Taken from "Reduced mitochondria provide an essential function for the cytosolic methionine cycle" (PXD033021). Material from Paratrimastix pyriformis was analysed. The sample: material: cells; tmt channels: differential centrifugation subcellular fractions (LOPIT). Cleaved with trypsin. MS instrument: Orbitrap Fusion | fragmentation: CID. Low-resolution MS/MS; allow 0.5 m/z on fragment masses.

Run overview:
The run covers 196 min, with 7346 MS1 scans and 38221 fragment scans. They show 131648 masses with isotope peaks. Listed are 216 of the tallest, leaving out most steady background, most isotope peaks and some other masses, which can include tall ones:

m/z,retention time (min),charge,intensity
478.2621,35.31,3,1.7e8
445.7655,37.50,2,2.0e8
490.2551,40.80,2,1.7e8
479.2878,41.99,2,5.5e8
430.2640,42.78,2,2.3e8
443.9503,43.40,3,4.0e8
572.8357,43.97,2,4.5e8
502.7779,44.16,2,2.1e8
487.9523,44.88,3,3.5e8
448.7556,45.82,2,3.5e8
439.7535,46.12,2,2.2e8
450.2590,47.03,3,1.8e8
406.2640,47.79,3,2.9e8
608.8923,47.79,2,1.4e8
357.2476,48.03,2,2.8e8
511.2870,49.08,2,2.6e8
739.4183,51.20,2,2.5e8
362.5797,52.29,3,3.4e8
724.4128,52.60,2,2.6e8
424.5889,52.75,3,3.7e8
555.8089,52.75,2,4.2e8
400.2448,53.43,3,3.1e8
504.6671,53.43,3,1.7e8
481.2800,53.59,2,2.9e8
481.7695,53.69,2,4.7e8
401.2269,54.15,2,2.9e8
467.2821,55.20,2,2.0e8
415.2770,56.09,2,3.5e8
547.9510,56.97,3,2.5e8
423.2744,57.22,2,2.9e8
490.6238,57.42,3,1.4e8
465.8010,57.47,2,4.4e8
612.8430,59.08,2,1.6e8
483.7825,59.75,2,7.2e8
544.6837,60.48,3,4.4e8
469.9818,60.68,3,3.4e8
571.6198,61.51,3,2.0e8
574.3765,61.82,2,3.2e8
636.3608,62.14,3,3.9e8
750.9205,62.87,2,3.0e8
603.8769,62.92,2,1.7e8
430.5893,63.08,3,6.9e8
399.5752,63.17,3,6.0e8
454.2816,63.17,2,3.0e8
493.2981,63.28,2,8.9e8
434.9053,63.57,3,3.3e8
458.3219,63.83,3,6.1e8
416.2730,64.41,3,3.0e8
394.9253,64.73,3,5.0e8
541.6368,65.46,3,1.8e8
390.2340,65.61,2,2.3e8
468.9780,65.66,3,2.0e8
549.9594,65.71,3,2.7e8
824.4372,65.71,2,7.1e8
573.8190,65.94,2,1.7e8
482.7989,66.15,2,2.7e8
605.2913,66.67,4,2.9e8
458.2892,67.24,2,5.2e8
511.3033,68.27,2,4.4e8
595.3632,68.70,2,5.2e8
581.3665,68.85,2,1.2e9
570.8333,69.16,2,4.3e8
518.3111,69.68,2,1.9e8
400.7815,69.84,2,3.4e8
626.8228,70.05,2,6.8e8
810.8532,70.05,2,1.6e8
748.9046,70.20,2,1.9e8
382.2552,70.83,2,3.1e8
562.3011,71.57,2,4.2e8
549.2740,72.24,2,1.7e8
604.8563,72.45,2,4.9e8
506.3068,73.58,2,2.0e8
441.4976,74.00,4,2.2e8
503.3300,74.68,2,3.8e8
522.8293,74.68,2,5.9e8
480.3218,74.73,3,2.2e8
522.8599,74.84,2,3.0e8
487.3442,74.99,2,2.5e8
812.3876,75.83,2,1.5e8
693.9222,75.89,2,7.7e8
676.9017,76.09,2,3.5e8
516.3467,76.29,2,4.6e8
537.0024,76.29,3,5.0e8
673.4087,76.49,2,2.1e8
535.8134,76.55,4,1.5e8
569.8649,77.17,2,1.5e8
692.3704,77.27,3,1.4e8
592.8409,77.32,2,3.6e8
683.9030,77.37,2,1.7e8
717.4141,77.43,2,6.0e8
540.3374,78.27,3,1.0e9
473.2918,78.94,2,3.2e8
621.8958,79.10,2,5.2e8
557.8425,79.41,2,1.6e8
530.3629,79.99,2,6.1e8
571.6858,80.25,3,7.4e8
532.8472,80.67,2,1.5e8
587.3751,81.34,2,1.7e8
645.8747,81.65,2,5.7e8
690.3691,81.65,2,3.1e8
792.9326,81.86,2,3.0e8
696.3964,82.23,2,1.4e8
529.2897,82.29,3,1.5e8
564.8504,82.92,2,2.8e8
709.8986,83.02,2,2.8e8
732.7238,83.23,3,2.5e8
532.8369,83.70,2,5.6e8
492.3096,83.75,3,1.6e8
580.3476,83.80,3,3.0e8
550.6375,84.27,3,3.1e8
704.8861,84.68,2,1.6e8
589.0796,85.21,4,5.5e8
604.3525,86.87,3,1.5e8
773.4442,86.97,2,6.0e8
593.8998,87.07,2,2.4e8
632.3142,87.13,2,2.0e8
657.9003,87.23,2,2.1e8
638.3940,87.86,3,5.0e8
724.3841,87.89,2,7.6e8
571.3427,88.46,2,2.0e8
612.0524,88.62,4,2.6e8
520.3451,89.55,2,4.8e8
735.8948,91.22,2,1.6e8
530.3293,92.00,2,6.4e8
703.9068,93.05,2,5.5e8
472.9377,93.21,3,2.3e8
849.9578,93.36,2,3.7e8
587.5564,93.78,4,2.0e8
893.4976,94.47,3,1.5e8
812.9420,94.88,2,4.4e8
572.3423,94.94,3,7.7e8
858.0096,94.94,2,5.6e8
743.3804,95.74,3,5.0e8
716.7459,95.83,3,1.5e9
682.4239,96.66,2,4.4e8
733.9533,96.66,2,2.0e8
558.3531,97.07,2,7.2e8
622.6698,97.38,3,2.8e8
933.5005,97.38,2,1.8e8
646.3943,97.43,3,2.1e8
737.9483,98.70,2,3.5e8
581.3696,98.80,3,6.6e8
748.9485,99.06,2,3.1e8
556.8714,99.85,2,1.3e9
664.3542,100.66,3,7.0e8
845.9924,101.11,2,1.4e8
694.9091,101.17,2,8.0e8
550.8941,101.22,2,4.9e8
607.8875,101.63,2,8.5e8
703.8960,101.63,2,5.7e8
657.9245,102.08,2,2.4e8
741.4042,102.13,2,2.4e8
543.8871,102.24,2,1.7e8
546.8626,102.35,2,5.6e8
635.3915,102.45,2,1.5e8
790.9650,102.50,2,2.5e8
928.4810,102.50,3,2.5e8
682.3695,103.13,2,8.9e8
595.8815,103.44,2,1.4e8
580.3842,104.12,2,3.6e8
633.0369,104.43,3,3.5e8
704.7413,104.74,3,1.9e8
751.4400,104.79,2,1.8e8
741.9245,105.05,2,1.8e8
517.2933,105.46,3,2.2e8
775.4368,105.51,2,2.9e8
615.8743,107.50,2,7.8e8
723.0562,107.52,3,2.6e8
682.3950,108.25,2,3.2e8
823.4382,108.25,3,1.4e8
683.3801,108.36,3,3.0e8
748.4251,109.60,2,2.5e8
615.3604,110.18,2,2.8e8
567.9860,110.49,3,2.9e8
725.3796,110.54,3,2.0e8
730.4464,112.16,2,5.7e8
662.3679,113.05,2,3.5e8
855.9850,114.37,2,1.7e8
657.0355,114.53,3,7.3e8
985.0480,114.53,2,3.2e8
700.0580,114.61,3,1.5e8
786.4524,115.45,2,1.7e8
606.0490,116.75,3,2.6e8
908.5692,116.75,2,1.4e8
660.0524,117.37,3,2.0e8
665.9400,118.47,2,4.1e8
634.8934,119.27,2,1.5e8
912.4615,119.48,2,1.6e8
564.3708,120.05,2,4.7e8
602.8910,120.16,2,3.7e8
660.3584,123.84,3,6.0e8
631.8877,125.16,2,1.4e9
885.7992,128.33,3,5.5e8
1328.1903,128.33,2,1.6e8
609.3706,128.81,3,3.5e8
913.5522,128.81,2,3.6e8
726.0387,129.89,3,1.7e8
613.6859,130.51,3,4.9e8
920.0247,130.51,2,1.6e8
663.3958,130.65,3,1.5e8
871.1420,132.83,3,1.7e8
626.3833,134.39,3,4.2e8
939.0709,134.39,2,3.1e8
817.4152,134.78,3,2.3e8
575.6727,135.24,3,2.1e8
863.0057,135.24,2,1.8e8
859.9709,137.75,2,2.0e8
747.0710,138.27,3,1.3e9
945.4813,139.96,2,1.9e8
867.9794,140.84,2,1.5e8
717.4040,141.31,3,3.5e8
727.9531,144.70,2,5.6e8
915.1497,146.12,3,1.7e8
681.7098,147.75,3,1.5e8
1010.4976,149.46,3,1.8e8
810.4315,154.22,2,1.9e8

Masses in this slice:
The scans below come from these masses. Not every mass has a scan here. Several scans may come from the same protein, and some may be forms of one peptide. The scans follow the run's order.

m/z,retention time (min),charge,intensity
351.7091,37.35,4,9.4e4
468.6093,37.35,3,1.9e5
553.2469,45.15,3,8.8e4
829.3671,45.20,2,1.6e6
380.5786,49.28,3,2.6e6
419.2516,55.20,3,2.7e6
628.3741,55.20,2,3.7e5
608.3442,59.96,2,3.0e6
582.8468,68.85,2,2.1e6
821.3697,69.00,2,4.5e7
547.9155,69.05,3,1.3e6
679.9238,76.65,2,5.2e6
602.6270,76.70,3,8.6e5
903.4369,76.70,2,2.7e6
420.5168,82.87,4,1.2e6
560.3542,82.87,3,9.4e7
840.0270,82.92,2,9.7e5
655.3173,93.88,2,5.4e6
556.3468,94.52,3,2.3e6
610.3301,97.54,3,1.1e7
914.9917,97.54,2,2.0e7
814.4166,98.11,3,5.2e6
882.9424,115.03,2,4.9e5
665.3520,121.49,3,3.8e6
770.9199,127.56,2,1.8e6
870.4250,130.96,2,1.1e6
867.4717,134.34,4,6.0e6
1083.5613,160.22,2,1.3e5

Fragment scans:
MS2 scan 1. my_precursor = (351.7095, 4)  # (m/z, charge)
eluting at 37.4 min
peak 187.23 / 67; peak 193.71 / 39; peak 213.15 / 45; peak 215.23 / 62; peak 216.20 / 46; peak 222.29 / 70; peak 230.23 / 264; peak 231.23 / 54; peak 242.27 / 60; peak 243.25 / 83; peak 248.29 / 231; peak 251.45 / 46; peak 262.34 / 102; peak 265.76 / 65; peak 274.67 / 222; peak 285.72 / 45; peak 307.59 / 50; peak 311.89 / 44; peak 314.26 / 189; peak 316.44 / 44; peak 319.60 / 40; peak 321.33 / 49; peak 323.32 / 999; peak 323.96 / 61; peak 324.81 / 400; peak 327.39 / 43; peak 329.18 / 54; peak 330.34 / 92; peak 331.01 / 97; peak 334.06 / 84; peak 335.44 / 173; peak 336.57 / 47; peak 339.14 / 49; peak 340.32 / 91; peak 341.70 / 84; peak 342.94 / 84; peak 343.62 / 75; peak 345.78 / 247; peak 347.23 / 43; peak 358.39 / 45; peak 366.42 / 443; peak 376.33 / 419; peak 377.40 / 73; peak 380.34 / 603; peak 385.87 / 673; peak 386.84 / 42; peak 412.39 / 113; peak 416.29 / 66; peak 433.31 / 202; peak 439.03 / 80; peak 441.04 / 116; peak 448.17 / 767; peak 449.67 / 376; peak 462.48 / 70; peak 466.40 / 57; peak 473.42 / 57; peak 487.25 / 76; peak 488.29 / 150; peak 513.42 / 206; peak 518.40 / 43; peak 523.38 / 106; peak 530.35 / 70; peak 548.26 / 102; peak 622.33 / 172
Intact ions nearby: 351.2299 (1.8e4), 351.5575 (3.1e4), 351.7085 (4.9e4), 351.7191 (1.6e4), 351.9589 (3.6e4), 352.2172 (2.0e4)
ID: [TMT6plex]-GVHVHPDGK[TMT6plex]
Estimated confidence: confident, 98%
Fragment annotation: y1 (376.33) | y2 (433.31) | y3 (548.26) | y3++ (274.67) | y4++ (323.32) | y7+++ (340.32) | b3 (523.38) | b3++ (262.34) | b4 (622.33) | b5++ (380.34) | b7+++ (324.81) | y1 M+1 (377.40)

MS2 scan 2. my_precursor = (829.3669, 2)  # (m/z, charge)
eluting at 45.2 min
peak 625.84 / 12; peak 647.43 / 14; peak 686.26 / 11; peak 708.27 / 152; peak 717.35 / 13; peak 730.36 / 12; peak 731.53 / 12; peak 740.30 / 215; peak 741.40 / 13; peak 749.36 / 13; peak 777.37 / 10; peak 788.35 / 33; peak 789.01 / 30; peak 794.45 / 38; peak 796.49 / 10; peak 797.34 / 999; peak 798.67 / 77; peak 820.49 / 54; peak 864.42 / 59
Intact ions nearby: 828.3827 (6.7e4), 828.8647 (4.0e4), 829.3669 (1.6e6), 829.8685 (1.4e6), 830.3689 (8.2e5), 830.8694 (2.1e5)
ID: [TMT6plex]-RFNM[Oxidation]PGSSQGGDC[Carbamidomethyl]
Estimated confidence: probable, 90%
Fragment annotation: y9 (864.42) | b4 (794.45) | b12++ (740.30) | precursor-H2O++ (820.49)

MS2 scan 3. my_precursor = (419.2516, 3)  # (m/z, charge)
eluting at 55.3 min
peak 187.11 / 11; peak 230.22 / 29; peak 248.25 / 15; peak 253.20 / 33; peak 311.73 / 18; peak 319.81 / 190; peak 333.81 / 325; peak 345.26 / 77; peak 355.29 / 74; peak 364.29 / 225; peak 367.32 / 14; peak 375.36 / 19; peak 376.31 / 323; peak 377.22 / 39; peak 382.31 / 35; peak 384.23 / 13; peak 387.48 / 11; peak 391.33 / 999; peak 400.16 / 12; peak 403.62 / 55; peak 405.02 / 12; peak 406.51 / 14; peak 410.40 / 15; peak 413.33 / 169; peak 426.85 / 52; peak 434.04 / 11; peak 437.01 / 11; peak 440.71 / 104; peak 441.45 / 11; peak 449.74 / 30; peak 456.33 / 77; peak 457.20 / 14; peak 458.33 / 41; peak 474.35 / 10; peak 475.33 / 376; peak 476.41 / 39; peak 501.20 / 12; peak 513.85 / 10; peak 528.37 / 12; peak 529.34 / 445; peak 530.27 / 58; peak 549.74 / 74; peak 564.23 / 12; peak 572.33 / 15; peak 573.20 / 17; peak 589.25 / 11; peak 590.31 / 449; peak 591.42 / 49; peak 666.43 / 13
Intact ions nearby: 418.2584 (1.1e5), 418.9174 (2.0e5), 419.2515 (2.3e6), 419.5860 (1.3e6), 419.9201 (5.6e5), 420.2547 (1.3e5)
ID: [TMT6plex]-DLAHDVK[TMT6plex]
Estimated confidence: confident, 99%
Fragment annotation: y1 (376.31) | y2 (475.33) | y3 (590.31) | y4++ (364.29) | y6++ (456.33) | b1 (345.26) | b3 (529.34) | b4++ (333.81) | b5++ (391.33) | b6++ (440.71) | y4-H2O++ (355.29) | b5-H2O++ (382.31) | precursor-H2O+++ (413.33) | y1 M+1 (377.22) | y2 M+1 (476.41) | b3 M+1 (530.27) | y3 M+1 (591.42)

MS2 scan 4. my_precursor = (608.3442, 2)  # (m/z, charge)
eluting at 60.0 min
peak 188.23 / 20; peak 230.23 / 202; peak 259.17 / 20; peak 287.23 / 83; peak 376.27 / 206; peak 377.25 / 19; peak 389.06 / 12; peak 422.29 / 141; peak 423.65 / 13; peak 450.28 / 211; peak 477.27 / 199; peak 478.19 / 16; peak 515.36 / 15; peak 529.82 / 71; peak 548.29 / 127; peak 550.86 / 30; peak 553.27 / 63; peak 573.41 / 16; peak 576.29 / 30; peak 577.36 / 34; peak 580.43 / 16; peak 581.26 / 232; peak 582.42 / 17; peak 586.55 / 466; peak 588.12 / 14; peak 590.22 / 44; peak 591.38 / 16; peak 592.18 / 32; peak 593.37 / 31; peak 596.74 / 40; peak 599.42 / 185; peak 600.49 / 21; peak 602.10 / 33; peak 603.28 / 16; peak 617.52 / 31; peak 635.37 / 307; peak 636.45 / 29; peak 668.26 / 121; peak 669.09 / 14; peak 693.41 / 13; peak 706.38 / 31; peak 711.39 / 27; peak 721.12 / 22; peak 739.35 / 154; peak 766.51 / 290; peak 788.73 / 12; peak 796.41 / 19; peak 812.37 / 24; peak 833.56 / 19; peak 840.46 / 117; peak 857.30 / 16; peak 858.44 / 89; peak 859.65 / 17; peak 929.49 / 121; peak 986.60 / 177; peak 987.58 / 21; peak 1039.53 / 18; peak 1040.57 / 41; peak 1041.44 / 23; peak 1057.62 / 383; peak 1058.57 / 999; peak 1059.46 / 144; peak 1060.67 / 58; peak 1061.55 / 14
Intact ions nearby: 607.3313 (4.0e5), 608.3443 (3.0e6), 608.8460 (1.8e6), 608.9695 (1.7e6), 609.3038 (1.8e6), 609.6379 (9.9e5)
ID: [TMT6plex]-GYMSATK[TMT6plex]
Estimated confidence: confident, 99%
Fragment annotation: y1 (376.27) | y2 (477.27) | y3 (548.29) | y4 (635.37) | y5 (766.51) | y6 (929.49) | b1 (287.23) | b2 (450.28) | b3 (581.26) | b4 (668.26) | b5 (739.35) | b6 (840.46) | y4-H2O (617.52) | a1 (259.17) | a2 (422.29) | a3 (553.27) | a5 (711.39) | a6 (812.37) | precursor-H2O++ (599.42) | y1 M+1 (377.25) | y2 M+1 (478.19) | b3 M+1 (582.42) | y4 M+1 (636.45) | b4 M+1 (669.09)

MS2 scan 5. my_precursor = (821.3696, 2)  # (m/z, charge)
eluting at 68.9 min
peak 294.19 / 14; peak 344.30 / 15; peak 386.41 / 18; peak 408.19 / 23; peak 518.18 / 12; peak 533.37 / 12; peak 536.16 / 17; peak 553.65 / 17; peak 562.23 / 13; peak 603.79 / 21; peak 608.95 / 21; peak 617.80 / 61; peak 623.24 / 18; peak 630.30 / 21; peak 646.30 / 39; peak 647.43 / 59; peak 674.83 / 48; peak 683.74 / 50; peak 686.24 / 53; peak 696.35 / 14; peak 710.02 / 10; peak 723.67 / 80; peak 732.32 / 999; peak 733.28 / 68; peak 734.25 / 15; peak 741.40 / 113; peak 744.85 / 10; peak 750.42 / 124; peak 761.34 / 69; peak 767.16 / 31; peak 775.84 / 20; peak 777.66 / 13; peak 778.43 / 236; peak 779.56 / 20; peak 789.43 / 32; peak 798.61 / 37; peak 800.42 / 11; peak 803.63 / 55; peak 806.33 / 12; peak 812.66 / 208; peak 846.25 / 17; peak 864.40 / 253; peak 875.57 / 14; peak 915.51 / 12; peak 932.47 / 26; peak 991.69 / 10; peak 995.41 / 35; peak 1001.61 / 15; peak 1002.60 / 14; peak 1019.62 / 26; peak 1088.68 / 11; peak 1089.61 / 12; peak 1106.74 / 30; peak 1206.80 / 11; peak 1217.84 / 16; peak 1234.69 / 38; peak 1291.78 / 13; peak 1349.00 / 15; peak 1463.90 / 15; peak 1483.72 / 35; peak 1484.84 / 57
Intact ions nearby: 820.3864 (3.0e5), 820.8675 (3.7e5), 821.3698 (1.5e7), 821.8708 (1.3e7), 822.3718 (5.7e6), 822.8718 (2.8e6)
Relative to scan 2, the neutral mass is about 15.99 Da lighter. Shared peaks include scan 2's y9. Moved by the same mass, divided by the ion's charge: that scan's b4 to 778.43, b12++ to 732.32.
ID: [TMT6plex]-RFNMPGSSQGGDC[Carbamidomethyl]
Estimated confidence: confident, 99%
Fragment annotation: y4 (408.19) | y8 (767.16) | y9 (864.40) | y10 (995.41) | b3 (647.43) | b4 (778.43) | b6 (932.47) | b7 (1019.62) | b8 (1106.74) | b9 (1234.69) | b12++ (732.32) | b3-NH3 (630.30) | b4-NH3 (761.34) | b12-H2O++ (723.67) | a4 (750.42) | precursor-H2O++ (812.66) | b4 M+1 (779.56)

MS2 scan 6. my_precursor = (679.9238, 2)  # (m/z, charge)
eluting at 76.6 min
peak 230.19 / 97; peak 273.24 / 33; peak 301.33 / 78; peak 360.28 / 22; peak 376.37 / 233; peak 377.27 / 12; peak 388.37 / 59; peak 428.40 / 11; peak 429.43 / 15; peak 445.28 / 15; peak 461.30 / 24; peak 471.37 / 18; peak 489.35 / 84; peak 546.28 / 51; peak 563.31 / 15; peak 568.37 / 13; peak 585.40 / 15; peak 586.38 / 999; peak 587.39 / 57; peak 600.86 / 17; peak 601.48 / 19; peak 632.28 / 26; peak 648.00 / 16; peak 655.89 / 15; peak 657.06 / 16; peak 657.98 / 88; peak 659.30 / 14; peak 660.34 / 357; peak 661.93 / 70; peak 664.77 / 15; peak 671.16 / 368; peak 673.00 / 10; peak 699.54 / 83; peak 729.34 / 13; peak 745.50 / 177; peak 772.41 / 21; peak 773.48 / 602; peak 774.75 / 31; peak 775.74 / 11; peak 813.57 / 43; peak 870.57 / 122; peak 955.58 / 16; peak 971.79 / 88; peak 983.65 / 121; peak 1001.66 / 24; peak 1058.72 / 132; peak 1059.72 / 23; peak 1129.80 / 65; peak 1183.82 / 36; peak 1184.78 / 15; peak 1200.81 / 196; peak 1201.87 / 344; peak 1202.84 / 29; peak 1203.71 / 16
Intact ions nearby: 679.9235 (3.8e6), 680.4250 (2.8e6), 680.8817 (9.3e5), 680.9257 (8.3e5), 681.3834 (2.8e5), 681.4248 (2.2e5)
ID: [TMT6plex]-ASTGNIPLK[TMT6plex]
Estimated confidence: confident, 99%
Fragment annotation: y1 (376.37) | y3 (586.38) | y4 (699.54) | y5 (813.57) | y7 (971.79) | y8 (1058.72) | b1 (301.33) | b2 (388.37) | b4 (546.28) | b5 (660.34) | b6 (773.48) | b8 (983.65) | a1 (273.24) | a2 (360.28) | a3 (461.30) | a6 (745.50) | b3 or y2 (489.35) | y6 or b7 (870.57) | precursor-H2O++ (671.16) | y1 M+1 (377.27) | y3 M+1 (587.39) | y8 M+1 (1059.72)

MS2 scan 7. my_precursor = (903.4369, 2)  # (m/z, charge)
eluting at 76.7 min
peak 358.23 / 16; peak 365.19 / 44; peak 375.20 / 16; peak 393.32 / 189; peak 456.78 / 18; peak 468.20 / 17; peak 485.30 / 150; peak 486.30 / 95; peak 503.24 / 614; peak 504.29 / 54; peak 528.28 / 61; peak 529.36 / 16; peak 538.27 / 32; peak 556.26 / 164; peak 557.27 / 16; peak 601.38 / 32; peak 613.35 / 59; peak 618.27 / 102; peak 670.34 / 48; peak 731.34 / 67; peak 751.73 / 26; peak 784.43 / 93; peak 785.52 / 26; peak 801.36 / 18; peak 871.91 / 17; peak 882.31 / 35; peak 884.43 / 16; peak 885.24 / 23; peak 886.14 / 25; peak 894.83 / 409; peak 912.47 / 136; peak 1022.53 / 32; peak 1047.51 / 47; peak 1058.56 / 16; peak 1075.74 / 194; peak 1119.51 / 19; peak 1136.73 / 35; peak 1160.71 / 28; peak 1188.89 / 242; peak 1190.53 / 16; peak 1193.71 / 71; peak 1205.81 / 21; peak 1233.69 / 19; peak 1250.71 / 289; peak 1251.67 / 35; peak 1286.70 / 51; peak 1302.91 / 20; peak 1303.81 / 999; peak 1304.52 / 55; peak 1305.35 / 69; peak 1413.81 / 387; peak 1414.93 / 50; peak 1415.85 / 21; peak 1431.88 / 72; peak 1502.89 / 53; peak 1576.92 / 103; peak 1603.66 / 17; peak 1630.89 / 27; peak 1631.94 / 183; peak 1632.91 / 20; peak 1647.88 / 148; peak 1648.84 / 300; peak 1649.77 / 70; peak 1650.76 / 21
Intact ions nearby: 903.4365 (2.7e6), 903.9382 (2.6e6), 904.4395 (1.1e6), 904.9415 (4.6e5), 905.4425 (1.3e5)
ID: [TMT6plex]-YYGGNQYIDQAER
Estimated confidence: confident, 99%
Fragment annotation: y4 (503.24) | y5 (618.27) | y6 (731.34) | y8 (1022.53) | y9 (1136.73) | y10 (1193.71) | y11 (1250.71) | y12 (1413.81) | b1 (393.32) | b2 (556.26) | b3 (613.35) | b4 (670.34) | b5 (784.43) | b6 (912.47) | b7 (1075.74) | b8 (1188.89) | b9 (1303.81) | b10 (1431.88) | b11 (1502.89) | b12 (1631.94) | y4-H2O (485.30) | y5-NH3 (601.38) | b2-H2O (538.27) | b9-NH3 (1286.70) | a1 (365.19) | a2 (528.28) | a8 (1160.71) | precursor-H2O++ (894.83) | y4 M+1 (504.29) | b2 M+1 (557.27) | b5 M+1 (785.52) | y11 M+1 (1251.67) | y12 M+1 (1414.93) | b12 M+1 (1632.91)

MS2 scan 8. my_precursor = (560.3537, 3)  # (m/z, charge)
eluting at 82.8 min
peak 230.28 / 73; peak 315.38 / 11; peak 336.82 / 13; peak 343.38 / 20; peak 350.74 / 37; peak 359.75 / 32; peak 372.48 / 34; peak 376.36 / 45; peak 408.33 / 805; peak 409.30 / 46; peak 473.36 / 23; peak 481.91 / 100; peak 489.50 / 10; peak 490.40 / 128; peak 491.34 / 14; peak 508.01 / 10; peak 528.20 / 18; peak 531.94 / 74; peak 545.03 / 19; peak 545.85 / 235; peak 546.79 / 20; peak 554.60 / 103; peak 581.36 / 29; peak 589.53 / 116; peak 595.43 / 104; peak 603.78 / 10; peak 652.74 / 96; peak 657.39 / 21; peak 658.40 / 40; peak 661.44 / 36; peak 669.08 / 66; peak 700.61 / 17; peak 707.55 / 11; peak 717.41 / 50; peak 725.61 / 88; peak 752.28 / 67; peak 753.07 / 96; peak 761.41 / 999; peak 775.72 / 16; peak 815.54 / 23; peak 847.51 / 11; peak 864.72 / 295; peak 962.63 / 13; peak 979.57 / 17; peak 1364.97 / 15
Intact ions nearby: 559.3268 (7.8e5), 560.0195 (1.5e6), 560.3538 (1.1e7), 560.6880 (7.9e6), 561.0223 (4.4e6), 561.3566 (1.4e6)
ID: [TMT6plex]-LK[TMT6plex]DFQVNK[TMT6plex]
Estimated confidence: confident, 99%
Fragment annotation: y1 (376.36) | y2 (490.40) | y3 (589.53) | y4 (717.41) | y5 (864.72) | y6 (979.57) | y7++ (669.08) | b1 (343.38) | b2 (700.61) | b3 (815.54) | b3++ (408.33) | b4++ (481.91) | b5++ (545.85) | b6++ (595.43) | b7++ (652.74) | precursor-H2O+++ (554.60) | y2 M+1 (491.34)

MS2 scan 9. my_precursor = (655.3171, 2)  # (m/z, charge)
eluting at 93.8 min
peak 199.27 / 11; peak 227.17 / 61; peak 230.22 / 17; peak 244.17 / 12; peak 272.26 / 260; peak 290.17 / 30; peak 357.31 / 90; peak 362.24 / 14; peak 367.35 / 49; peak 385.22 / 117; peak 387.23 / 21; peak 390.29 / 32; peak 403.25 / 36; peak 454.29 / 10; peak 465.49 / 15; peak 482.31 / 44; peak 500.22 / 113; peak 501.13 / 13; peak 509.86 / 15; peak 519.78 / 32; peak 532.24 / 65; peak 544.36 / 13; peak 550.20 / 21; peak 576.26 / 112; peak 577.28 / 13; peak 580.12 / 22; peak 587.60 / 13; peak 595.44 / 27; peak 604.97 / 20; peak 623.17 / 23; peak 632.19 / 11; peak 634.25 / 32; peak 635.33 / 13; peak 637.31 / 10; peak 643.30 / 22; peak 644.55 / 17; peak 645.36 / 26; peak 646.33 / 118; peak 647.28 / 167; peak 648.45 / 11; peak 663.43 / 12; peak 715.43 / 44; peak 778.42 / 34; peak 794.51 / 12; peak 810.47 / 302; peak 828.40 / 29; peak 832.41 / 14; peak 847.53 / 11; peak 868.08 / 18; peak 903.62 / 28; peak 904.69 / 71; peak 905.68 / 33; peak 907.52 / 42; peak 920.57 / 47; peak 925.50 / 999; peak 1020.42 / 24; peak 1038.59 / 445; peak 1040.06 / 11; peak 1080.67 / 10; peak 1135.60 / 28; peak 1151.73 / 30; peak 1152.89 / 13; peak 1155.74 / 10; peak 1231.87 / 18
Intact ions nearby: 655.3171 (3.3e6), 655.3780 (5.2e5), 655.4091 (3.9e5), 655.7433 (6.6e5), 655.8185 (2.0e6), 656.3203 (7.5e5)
ID: TGLIDYDELDR
Estimated confidence: confident, 99%
Fragment annotation: y2 (290.17) | y3 (403.25) | y4 (532.24) | y5 (647.28) | y6 (810.47) | y7 (925.50) | y8 (1038.59) | y8++ (519.78) | y9 (1151.73) | y9++ (576.26) | y10++ (604.97) | b3 (272.26) | b4 (385.22) | b5 (500.22) | b7 (778.42) | b10 (1135.60) | b4-H2O (367.35) | b5-H2O (482.31) | b6-H2O (645.36) | a4 (357.31) | precursor-H2O++ (646.33) | b5 M+1 (501.13) | y5 M+1 (648.45) | y9 M+1 (1152.89)

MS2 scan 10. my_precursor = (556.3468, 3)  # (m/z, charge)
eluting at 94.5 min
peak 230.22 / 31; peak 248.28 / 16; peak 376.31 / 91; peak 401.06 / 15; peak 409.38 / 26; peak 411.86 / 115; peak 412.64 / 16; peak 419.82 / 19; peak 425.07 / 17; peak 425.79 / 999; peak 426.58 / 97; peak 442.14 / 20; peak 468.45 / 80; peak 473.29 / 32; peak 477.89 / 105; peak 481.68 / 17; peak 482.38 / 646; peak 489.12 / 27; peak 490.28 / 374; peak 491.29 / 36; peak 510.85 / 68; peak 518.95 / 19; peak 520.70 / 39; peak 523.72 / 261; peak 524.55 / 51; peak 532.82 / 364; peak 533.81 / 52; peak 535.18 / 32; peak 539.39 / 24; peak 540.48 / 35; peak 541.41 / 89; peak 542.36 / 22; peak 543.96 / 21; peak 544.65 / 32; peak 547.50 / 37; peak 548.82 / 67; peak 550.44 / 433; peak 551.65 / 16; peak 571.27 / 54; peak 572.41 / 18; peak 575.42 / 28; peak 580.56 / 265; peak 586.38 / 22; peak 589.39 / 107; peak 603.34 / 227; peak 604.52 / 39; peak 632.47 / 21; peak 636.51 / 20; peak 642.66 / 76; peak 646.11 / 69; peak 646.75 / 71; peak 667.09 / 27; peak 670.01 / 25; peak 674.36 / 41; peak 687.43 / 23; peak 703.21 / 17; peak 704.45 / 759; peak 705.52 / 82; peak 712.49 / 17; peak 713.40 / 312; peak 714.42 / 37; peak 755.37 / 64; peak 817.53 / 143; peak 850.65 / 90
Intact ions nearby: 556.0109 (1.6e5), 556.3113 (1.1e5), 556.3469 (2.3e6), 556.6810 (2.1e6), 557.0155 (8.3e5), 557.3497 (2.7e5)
ID: [TMT6plex]-VLEAAHITLNK[TMT6plex]
Estimated confidence: confident, 99%
Fragment annotation: y1 (376.31) | y2 (490.28) | y3 (603.34) | y4 (704.45) | y5 (817.53) | y6++ (477.89) | y8++ (548.82) | y10++ (670.01) | b3 (571.27) | b5 (713.40) | b6++ (425.79) | b7++ (482.38) | b8++ (532.82) | b9++ (589.39) | y3-NH3 (586.38) | y4-NH3 (687.43) | b8-H2O++ (523.72) | b9-H2O++ (580.56) | precursor-H2O+++ (550.44) | y2 M+1 (491.29) | b3 M+1 (572.41) | y3 M+1 (604.52) | y4 M+1 (705.52) | b5 M+1 (714.42)

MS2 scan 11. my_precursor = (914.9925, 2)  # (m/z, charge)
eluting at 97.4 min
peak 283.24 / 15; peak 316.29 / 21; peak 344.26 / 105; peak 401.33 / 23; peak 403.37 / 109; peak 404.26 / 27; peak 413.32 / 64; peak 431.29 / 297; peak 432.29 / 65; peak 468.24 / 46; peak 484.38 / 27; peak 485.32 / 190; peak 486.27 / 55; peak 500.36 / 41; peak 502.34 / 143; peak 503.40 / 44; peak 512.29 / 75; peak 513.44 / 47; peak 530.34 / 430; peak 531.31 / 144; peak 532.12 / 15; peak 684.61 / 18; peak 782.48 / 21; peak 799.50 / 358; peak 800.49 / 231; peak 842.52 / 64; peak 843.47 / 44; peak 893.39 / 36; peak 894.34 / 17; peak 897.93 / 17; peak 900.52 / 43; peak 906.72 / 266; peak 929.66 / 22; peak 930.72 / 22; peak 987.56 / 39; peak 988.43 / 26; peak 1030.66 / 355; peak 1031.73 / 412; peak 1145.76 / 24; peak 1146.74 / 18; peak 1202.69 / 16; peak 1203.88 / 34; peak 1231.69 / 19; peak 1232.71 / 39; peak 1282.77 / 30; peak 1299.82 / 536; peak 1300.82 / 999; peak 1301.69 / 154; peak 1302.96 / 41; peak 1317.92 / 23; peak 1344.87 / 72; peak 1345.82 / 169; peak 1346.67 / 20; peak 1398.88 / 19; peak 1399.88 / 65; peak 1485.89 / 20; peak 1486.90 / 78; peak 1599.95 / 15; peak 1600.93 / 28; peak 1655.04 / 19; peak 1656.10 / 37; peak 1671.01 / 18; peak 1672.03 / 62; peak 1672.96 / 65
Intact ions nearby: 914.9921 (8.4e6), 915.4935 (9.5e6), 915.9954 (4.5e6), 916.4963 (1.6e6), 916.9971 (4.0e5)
ID: [TMT6plex]-NSVPGDTSPFIPGGVR
Estimated confidence: confident, 99%
Fragment annotation: y5 (485.32) | y8 (842.52) | y9 (929.66) | y10 (1030.66) | y11 (1145.76) | y12 (1202.69) | y13 (1299.82) | b1 (344.26) | b2 (431.29) | b3 (530.34) | b6 (799.50) | b7 (900.52) | b8 (987.56) | b10 (1231.69) | b11 (1344.87) | y5-NH3 (468.24) | y13-NH3 (1282.77) | b2-H2O (413.32) | b3-H2O (512.29) | b6-NH3 (782.48) | a1 (316.29) | a2 (403.37) | a3 (502.34) | b2 M+1 (432.29) | y5 M+1 (486.27) | b3 M+1 (531.31) | b6 M+1 (800.49) | y8 M+1 (843.47) | b8 M+1 (988.43) | y11 M+1 (1146.74)

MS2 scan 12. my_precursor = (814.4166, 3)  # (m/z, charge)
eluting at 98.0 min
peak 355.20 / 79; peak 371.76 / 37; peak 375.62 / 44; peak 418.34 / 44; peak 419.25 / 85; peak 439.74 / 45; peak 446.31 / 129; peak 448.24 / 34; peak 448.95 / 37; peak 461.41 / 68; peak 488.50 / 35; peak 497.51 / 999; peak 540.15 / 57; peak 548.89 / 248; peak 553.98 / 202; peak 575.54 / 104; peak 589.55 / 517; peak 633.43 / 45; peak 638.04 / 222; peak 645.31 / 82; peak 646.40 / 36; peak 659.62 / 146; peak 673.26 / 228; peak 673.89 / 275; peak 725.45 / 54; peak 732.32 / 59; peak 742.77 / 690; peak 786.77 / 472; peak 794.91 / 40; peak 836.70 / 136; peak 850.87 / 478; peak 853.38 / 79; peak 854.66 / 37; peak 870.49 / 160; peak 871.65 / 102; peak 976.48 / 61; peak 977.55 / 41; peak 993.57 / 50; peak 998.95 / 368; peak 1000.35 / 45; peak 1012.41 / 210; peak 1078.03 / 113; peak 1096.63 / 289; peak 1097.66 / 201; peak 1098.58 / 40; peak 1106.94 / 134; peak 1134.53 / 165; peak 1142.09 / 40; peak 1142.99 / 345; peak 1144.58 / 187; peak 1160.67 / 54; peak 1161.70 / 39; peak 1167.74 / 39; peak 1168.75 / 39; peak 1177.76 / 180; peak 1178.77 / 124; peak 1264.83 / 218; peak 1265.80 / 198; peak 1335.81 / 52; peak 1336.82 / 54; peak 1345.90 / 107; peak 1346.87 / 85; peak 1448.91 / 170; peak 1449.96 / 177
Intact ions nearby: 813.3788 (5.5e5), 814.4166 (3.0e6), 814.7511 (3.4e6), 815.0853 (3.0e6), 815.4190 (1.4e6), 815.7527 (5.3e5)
ID: [TMT6plex]-SEFREDLAPAPEQPPEMLR
Estimated confidence: confident, 99%
Fragment annotation: y3 (419.25) | y5 (645.31) | y6 (742.77) | y6++ (371.76) | y7 (870.49) | y9 (1096.63) | y9++ (548.89) | y10 (1167.74) | y11 (1264.83) | y12 (1335.81) | y13 (1448.91) | y17++ (998.95) | b2 (446.31) | b4++ (375.62) | b6 (993.57) | b6++ (497.51) | b7 (1106.94) | b7++ (553.98) | b8 (1177.76) | b8++ (589.55) | b9++ (638.04) | b10 (1345.90) | b12++ (786.77) | b13++ (850.87) | b16++ (1012.41) | b18++ (1134.53) | y12-H2O++ (659.62) | b8-NH3 (1160.67) | a2 (418.34) | y10-H2O++ or b3-H2O (575.54) | y5 M+1 (646.40) | y7 M+1 (871.65) | y9 M+1 (1097.66) | b8-NH3 M+1 (1161.70) | b8 M+1 (1178.77) | y11 M+1 (1265.80) | y12 M+1 (1336.82) | b10 M+1 (1346.87) | y13 M+1 (1449.96)

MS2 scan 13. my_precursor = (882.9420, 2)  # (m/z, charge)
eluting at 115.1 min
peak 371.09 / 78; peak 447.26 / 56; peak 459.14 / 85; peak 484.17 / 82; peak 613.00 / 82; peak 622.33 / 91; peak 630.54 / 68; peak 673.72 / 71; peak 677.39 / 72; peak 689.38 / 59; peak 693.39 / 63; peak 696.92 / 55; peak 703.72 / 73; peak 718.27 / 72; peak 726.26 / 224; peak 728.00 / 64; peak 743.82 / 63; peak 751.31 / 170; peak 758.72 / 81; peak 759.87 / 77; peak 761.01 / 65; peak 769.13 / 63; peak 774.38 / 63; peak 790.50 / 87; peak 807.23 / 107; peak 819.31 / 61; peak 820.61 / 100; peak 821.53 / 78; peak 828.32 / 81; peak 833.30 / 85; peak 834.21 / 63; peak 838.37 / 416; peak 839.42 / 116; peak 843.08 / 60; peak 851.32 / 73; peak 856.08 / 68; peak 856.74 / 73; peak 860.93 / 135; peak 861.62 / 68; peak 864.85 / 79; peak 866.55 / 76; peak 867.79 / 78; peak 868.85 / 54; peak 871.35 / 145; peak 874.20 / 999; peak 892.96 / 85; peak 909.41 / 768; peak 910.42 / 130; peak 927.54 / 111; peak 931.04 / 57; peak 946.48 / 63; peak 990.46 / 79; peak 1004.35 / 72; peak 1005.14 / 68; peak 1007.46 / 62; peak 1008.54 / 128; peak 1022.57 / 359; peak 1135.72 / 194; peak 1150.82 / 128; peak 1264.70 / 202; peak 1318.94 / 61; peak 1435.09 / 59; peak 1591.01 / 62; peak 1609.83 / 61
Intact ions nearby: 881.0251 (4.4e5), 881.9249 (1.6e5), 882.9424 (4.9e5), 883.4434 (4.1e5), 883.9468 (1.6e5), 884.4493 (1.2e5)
ID: QSDGLELIASENFVSR
Estimated confidence: confident, 99%
Fragment annotation: y5 (622.33) | y6 (751.31) | y7 (838.37) | y8 (909.41) | y9 (1022.57) | y10 (1135.72) | y11 (1264.70) | y12++ (689.38) | b9 (927.54) | b4-NH3 (371.09) | b5-NH3 (484.17) | b7-NH3 (726.26) | precursor-H2O++ (874.20)

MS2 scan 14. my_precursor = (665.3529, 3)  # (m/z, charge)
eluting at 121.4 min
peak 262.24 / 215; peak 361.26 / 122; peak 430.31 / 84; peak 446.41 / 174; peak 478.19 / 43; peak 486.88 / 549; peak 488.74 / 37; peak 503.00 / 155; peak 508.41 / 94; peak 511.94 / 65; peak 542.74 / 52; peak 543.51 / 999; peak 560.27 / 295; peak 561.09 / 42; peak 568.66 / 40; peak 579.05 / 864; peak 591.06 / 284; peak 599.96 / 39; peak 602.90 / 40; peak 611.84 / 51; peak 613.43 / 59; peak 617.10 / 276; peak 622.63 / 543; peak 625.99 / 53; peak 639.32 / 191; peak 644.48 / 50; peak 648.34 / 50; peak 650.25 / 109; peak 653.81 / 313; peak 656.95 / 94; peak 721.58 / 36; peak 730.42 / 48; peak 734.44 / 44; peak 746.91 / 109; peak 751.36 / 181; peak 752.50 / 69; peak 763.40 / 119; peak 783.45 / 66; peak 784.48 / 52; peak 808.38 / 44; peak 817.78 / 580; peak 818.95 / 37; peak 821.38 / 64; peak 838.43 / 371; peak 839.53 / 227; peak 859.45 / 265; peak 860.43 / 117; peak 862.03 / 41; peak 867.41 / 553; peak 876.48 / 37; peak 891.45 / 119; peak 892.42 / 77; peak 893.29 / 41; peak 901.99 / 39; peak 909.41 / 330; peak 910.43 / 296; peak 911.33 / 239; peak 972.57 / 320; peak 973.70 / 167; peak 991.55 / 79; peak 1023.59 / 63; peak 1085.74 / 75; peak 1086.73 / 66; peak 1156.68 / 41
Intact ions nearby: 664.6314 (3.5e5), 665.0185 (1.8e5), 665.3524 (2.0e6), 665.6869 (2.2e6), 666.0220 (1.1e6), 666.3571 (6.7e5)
Relative to scan 13, this peptide measures about 229.17 Da heavier. Recurring here: that scan's y6, y7 and y8. Shifted by that mass: scan 13's b9 to 1156.68.
ID: [TMT6plex]-QSDGLELIASENFVSR
Estimated confidence: confident, 99%
Fragment annotation: y2 (262.24) | y3 (361.26) | y4 (508.41) | y6 (751.36) | y7 (838.43) | y8 (909.41) | y9++ (511.94) | b3 (560.27) | b5 (730.42) | b6 (859.45) | b6++ (430.31) | b7 (972.57) | b7++ (486.88) | b8 (1085.74) | b8++ (543.51) | b9 (1156.68) | b9++ (579.05) | b10++ (622.63) | b13++ (817.78) | b14++ (867.41) | y7-NH3 (821.38) | y8-H2O (891.45) | y8-H2O++ (446.41) | y9-H2O++ (503.00) | b10-H2O++ (613.43) | b13-H2O++ (808.38) | b3 M+1 (561.09) | y6 M+1 (752.50) | y7 M+1 (839.53) | b6 M+1 (860.43) | b7 M+1 (973.70) | b8 M+1 (1086.73)

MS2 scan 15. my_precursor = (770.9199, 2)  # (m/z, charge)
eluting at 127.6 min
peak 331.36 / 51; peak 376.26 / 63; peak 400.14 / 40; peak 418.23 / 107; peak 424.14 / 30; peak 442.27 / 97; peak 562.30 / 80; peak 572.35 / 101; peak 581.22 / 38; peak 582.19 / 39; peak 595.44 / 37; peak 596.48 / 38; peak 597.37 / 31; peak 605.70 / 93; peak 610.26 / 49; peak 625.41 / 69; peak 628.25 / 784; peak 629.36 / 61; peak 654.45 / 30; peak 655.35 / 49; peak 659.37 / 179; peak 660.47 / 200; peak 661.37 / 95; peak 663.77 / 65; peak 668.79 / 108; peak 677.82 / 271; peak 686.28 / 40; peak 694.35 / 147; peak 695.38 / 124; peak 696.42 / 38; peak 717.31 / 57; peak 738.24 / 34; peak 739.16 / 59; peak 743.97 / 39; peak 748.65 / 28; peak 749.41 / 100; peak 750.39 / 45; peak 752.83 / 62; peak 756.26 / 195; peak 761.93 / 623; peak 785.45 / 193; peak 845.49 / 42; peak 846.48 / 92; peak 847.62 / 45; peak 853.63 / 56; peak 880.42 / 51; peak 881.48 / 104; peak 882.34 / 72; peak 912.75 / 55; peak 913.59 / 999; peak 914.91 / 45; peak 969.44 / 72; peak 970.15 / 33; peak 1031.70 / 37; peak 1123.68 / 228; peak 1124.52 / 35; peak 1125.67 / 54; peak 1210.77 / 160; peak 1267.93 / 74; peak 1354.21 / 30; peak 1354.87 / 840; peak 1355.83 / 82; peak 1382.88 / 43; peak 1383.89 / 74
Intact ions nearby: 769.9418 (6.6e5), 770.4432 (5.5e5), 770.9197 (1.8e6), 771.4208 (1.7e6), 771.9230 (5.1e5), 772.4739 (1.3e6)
ID: [TMT6plex]-WGVNVQPLSGSPA
Estimated confidence: confident, 99%
Fragment annotation: y4 (331.36) | y5 (418.23) | y7 (628.25) | y8 (756.26) | y10 (969.44) | y12 (1125.67) | b3 (572.35) | b4 (686.28) | b5 (785.45) | b6 (913.59) | b8 (1123.68) | b9 (1210.77) | b11 (1354.87) | y5-H2O (400.14) | y7-H2O (610.26) | precursor-H2O++ (761.93) | y7 M+1 (629.36) | b8 M+1 (1124.52) | b11 M+1 (1355.83)

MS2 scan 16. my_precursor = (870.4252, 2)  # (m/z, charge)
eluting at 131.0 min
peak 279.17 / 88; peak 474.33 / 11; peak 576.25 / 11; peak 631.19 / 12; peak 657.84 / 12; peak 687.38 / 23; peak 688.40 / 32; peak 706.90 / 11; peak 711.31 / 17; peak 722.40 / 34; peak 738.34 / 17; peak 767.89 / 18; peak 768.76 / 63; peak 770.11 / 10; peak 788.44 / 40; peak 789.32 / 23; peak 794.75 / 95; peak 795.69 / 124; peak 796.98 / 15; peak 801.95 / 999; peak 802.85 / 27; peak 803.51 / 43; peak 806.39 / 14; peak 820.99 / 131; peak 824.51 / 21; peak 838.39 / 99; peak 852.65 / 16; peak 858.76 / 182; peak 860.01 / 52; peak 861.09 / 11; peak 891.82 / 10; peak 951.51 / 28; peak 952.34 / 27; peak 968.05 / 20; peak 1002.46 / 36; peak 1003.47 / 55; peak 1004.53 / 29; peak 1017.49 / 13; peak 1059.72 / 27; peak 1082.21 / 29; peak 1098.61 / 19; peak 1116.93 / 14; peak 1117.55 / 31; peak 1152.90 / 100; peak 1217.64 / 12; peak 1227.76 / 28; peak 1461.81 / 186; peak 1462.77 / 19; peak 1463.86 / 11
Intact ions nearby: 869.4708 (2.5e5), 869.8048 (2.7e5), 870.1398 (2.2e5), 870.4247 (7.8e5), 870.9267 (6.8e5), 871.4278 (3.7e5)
ID: [TMT6plex]-VSATSIYFESM[Oxidation]PY
Estimated confidence: likely, 75%
Fragment annotation: y2 (279.17) | b6 (788.44) | b7 (951.51) | b8 (1098.61) | b9 (1227.76) | b11 (1461.81) | b11 M+1 (1462.77)

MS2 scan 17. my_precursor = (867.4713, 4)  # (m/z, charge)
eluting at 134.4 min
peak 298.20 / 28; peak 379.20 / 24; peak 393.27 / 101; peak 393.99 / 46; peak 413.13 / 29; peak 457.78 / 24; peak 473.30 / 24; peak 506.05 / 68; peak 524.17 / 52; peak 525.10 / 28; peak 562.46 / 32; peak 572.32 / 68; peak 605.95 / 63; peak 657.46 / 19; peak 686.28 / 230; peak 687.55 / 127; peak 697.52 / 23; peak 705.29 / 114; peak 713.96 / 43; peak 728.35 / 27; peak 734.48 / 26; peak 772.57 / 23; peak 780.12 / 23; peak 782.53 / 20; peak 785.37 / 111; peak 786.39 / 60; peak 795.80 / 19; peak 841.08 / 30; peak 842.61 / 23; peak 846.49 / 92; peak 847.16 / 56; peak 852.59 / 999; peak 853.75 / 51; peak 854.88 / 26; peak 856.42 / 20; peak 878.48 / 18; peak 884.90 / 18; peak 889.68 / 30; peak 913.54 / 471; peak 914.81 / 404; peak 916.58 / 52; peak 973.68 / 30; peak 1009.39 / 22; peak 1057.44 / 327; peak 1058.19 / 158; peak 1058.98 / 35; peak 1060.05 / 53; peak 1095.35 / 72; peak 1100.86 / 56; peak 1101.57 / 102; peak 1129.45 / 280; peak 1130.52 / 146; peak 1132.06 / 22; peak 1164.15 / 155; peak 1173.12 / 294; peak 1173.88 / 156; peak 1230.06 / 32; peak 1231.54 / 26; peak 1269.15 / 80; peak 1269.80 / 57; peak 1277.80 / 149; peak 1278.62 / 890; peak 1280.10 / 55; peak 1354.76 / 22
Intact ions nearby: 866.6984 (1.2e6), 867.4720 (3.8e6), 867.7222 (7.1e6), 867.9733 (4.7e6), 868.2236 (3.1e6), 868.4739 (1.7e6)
Compared with scan 15, the neutral mass is about 1926.03 Da heavier. Shared peaks include that scan's b3, b4, b5, b6 and b11.
ID: [TMT6plex]-WGVNVQPLSGSPANFEVYNALLK[TMT6plex]PHDR
Estimated confidence: confident, 99%
Fragment annotation: y4 (524.17) | y12++ (842.61) | y16++ (1057.44) | y16+++ (705.29) | y18++ (1129.45) | y21++ (1277.80) | y21+++ (852.59) | b2 (473.30) | b3 (572.32) | b4 (686.28) | b5 (785.37) | b5++ (393.27) | b6 (913.54) | b11 (1354.76) | b5 M+1 (786.39)

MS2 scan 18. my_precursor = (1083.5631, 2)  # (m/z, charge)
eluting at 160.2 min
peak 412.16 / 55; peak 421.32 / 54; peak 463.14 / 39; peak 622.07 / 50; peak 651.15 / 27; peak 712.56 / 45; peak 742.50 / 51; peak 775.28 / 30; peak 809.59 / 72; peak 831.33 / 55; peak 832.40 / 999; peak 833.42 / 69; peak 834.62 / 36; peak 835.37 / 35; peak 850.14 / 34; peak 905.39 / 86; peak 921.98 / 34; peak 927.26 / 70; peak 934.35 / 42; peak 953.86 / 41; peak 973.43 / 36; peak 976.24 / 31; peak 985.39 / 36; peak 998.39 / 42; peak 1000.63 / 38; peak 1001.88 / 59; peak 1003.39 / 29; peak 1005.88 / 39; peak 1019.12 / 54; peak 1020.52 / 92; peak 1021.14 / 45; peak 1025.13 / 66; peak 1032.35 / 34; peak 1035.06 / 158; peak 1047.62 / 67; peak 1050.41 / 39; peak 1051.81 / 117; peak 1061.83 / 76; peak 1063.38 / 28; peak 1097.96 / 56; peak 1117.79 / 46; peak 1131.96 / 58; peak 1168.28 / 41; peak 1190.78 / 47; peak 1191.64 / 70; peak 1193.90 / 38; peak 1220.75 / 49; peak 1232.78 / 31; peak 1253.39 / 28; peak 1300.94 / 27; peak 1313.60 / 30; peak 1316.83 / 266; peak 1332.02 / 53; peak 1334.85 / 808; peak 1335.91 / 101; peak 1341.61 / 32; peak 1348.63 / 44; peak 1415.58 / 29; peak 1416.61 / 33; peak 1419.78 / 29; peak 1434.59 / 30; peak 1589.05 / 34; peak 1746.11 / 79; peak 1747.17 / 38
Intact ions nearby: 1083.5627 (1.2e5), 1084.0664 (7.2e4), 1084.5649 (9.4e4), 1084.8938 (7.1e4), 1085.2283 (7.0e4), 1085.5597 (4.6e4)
ID: [TMT6plex]-TEDFIVEASIPSGGIPAAY
Estimated confidence: likely, 75%
Fragment annotation: y4 (421.32) | y9 (832.40) | y13 (1232.78) | b5 (835.37) | b10 (1334.85) | b15 (1746.11) | b10-H2O (1316.83) | y9 M+1 (833.42) | b10 M+1 (1335.91) | b15 M+1 (1747.17)

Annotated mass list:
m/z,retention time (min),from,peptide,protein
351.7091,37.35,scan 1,[TMT6plex]-GVHVHPDGK[TMT6plex],Serine hydroxymethyltransferase (M4QUY1)
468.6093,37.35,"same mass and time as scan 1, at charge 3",[TMT6plex]-GVHVHPDGK[TMT6plex],Serine hydroxymethyltransferase (M4QUY1)
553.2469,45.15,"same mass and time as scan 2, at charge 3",[TMT6plex]-RFNM[Oxidation]PGSSQGGDC[Carbamidomethyl],Serine hydroxymethyltransferase (M4QUY1)
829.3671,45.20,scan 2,[TMT6plex]-RFNM[Oxidation]PGSSQGGDC[Carbamidomethyl],Serine hydroxymethyltransferase (M4QUY1)
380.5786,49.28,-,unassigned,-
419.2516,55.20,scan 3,[TMT6plex]-DLAHDVK[TMT6plex],Serine hydroxymethyltransferase (M4QUY1)
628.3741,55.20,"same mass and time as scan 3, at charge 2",[TMT6plex]-DLAHDVK[TMT6plex],Serine hydroxymethyltransferase (M4QUY1)
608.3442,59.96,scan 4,[TMT6plex]-GYMSATK[TMT6plex],Serine hydroxymethyltransferase (M4QUY1)
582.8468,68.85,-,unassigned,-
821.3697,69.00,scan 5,[TMT6plex]-RFNMPGSSQGGDC[Carbamidomethyl],Serine hydroxymethyltransferase (M4QUY1)
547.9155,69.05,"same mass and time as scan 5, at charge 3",[TMT6plex]-RFNMPGSSQGGDC[Carbamidomethyl],Serine hydroxymethyltransferase (M4QUY1)
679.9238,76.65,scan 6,[TMT6plex]-ASTGNIPLK[TMT6plex],Serine hydroxymethyltransferase (M4QUY1)
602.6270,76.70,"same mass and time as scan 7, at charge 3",[TMT6plex]-YYGGNQYIDQAER,Serine hydroxymethyltransferase (M4QUY1)
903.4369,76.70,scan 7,[TMT6plex]-YYGGNQYIDQAER,Serine hydroxymethyltransferase (M4QUY1)
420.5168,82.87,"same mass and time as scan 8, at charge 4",[TMT6plex]-LK[TMT6plex]DFQVNK[TMT6plex],Serine hydroxymethyltransferase (M4QUY1)
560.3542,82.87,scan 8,[TMT6plex]-LK[TMT6plex]DFQVNK[TMT6plex],Serine hydroxymethyltransferase (M4QUY1)
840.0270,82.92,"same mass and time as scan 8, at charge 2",[TMT6plex]-LK[TMT6plex]DFQVNK[TMT6plex],Serine hydroxymethyltransferase (M4QUY1)
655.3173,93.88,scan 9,TGLIDYDELDR,Serine hydroxymethyltransferase (M4QUY1)
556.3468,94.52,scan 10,[TMT6plex]-VLEAAHITLNK[TMT6plex],Serine hydroxymethyltransferase (M4QUY1)
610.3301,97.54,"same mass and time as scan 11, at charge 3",[TMT6plex]-NSVPGDTSPFIPGGVR,Serine hydroxymethyltransferase (M4QUY1)
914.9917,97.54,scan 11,[TMT6plex]-NSVPGDTSPFIPGGVR,Serine hydroxymethyltransferase (M4QUY1)
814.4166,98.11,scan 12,[TMT6plex]-SEFREDLAPAPEQPPEMLR,Uncharacterized protein (A0ABQ8UK46)
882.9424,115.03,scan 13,QSDGLELIASENFVSR,Serine hydroxymethyltransferase (M4QUY1)
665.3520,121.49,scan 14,[TMT6plex]-QSDGLELIASENFVSR,Serine hydroxymethyltransferase (M4QUY1)
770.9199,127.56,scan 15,[TMT6plex]-WGVNVQPLSGSPA,Serine hydroxymethyltransferase (M4QUY1)
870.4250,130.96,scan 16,[TMT6plex]-VSATSIYFESM[Oxidation]PY (uncertain),"Serine hydroxymethyltransferase (M4QUY1), if the peptide is right"
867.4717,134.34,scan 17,[TMT6plex]-WGVNVQPLSGSPANFEVYNALLK[TMT6plex]PHDR,Serine hydroxymethyltransferase (M4QUY1)
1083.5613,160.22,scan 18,[TMT6plex]-TEDFIVEASIPSGGIPAAY (uncertain),"Uncharacterized protein (A0ABQ8UK46), if the peptide is right"

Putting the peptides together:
- Scans 1, 2, 3, 4, 5, 6, 7, 8, 9, 10, 11, 13, 14, 15 and 17: 13 peptides of Serine hydroxymethyltransferase (PAPYR_1430, M4QUY1). These scans cover residues 17-25, 42-57, 80-92, 109-135, 150-156, 176-186, 270-278, 374-400, 440-447, 454-460 and 465-477 of its 477 residues. Scan 16 may belong here too.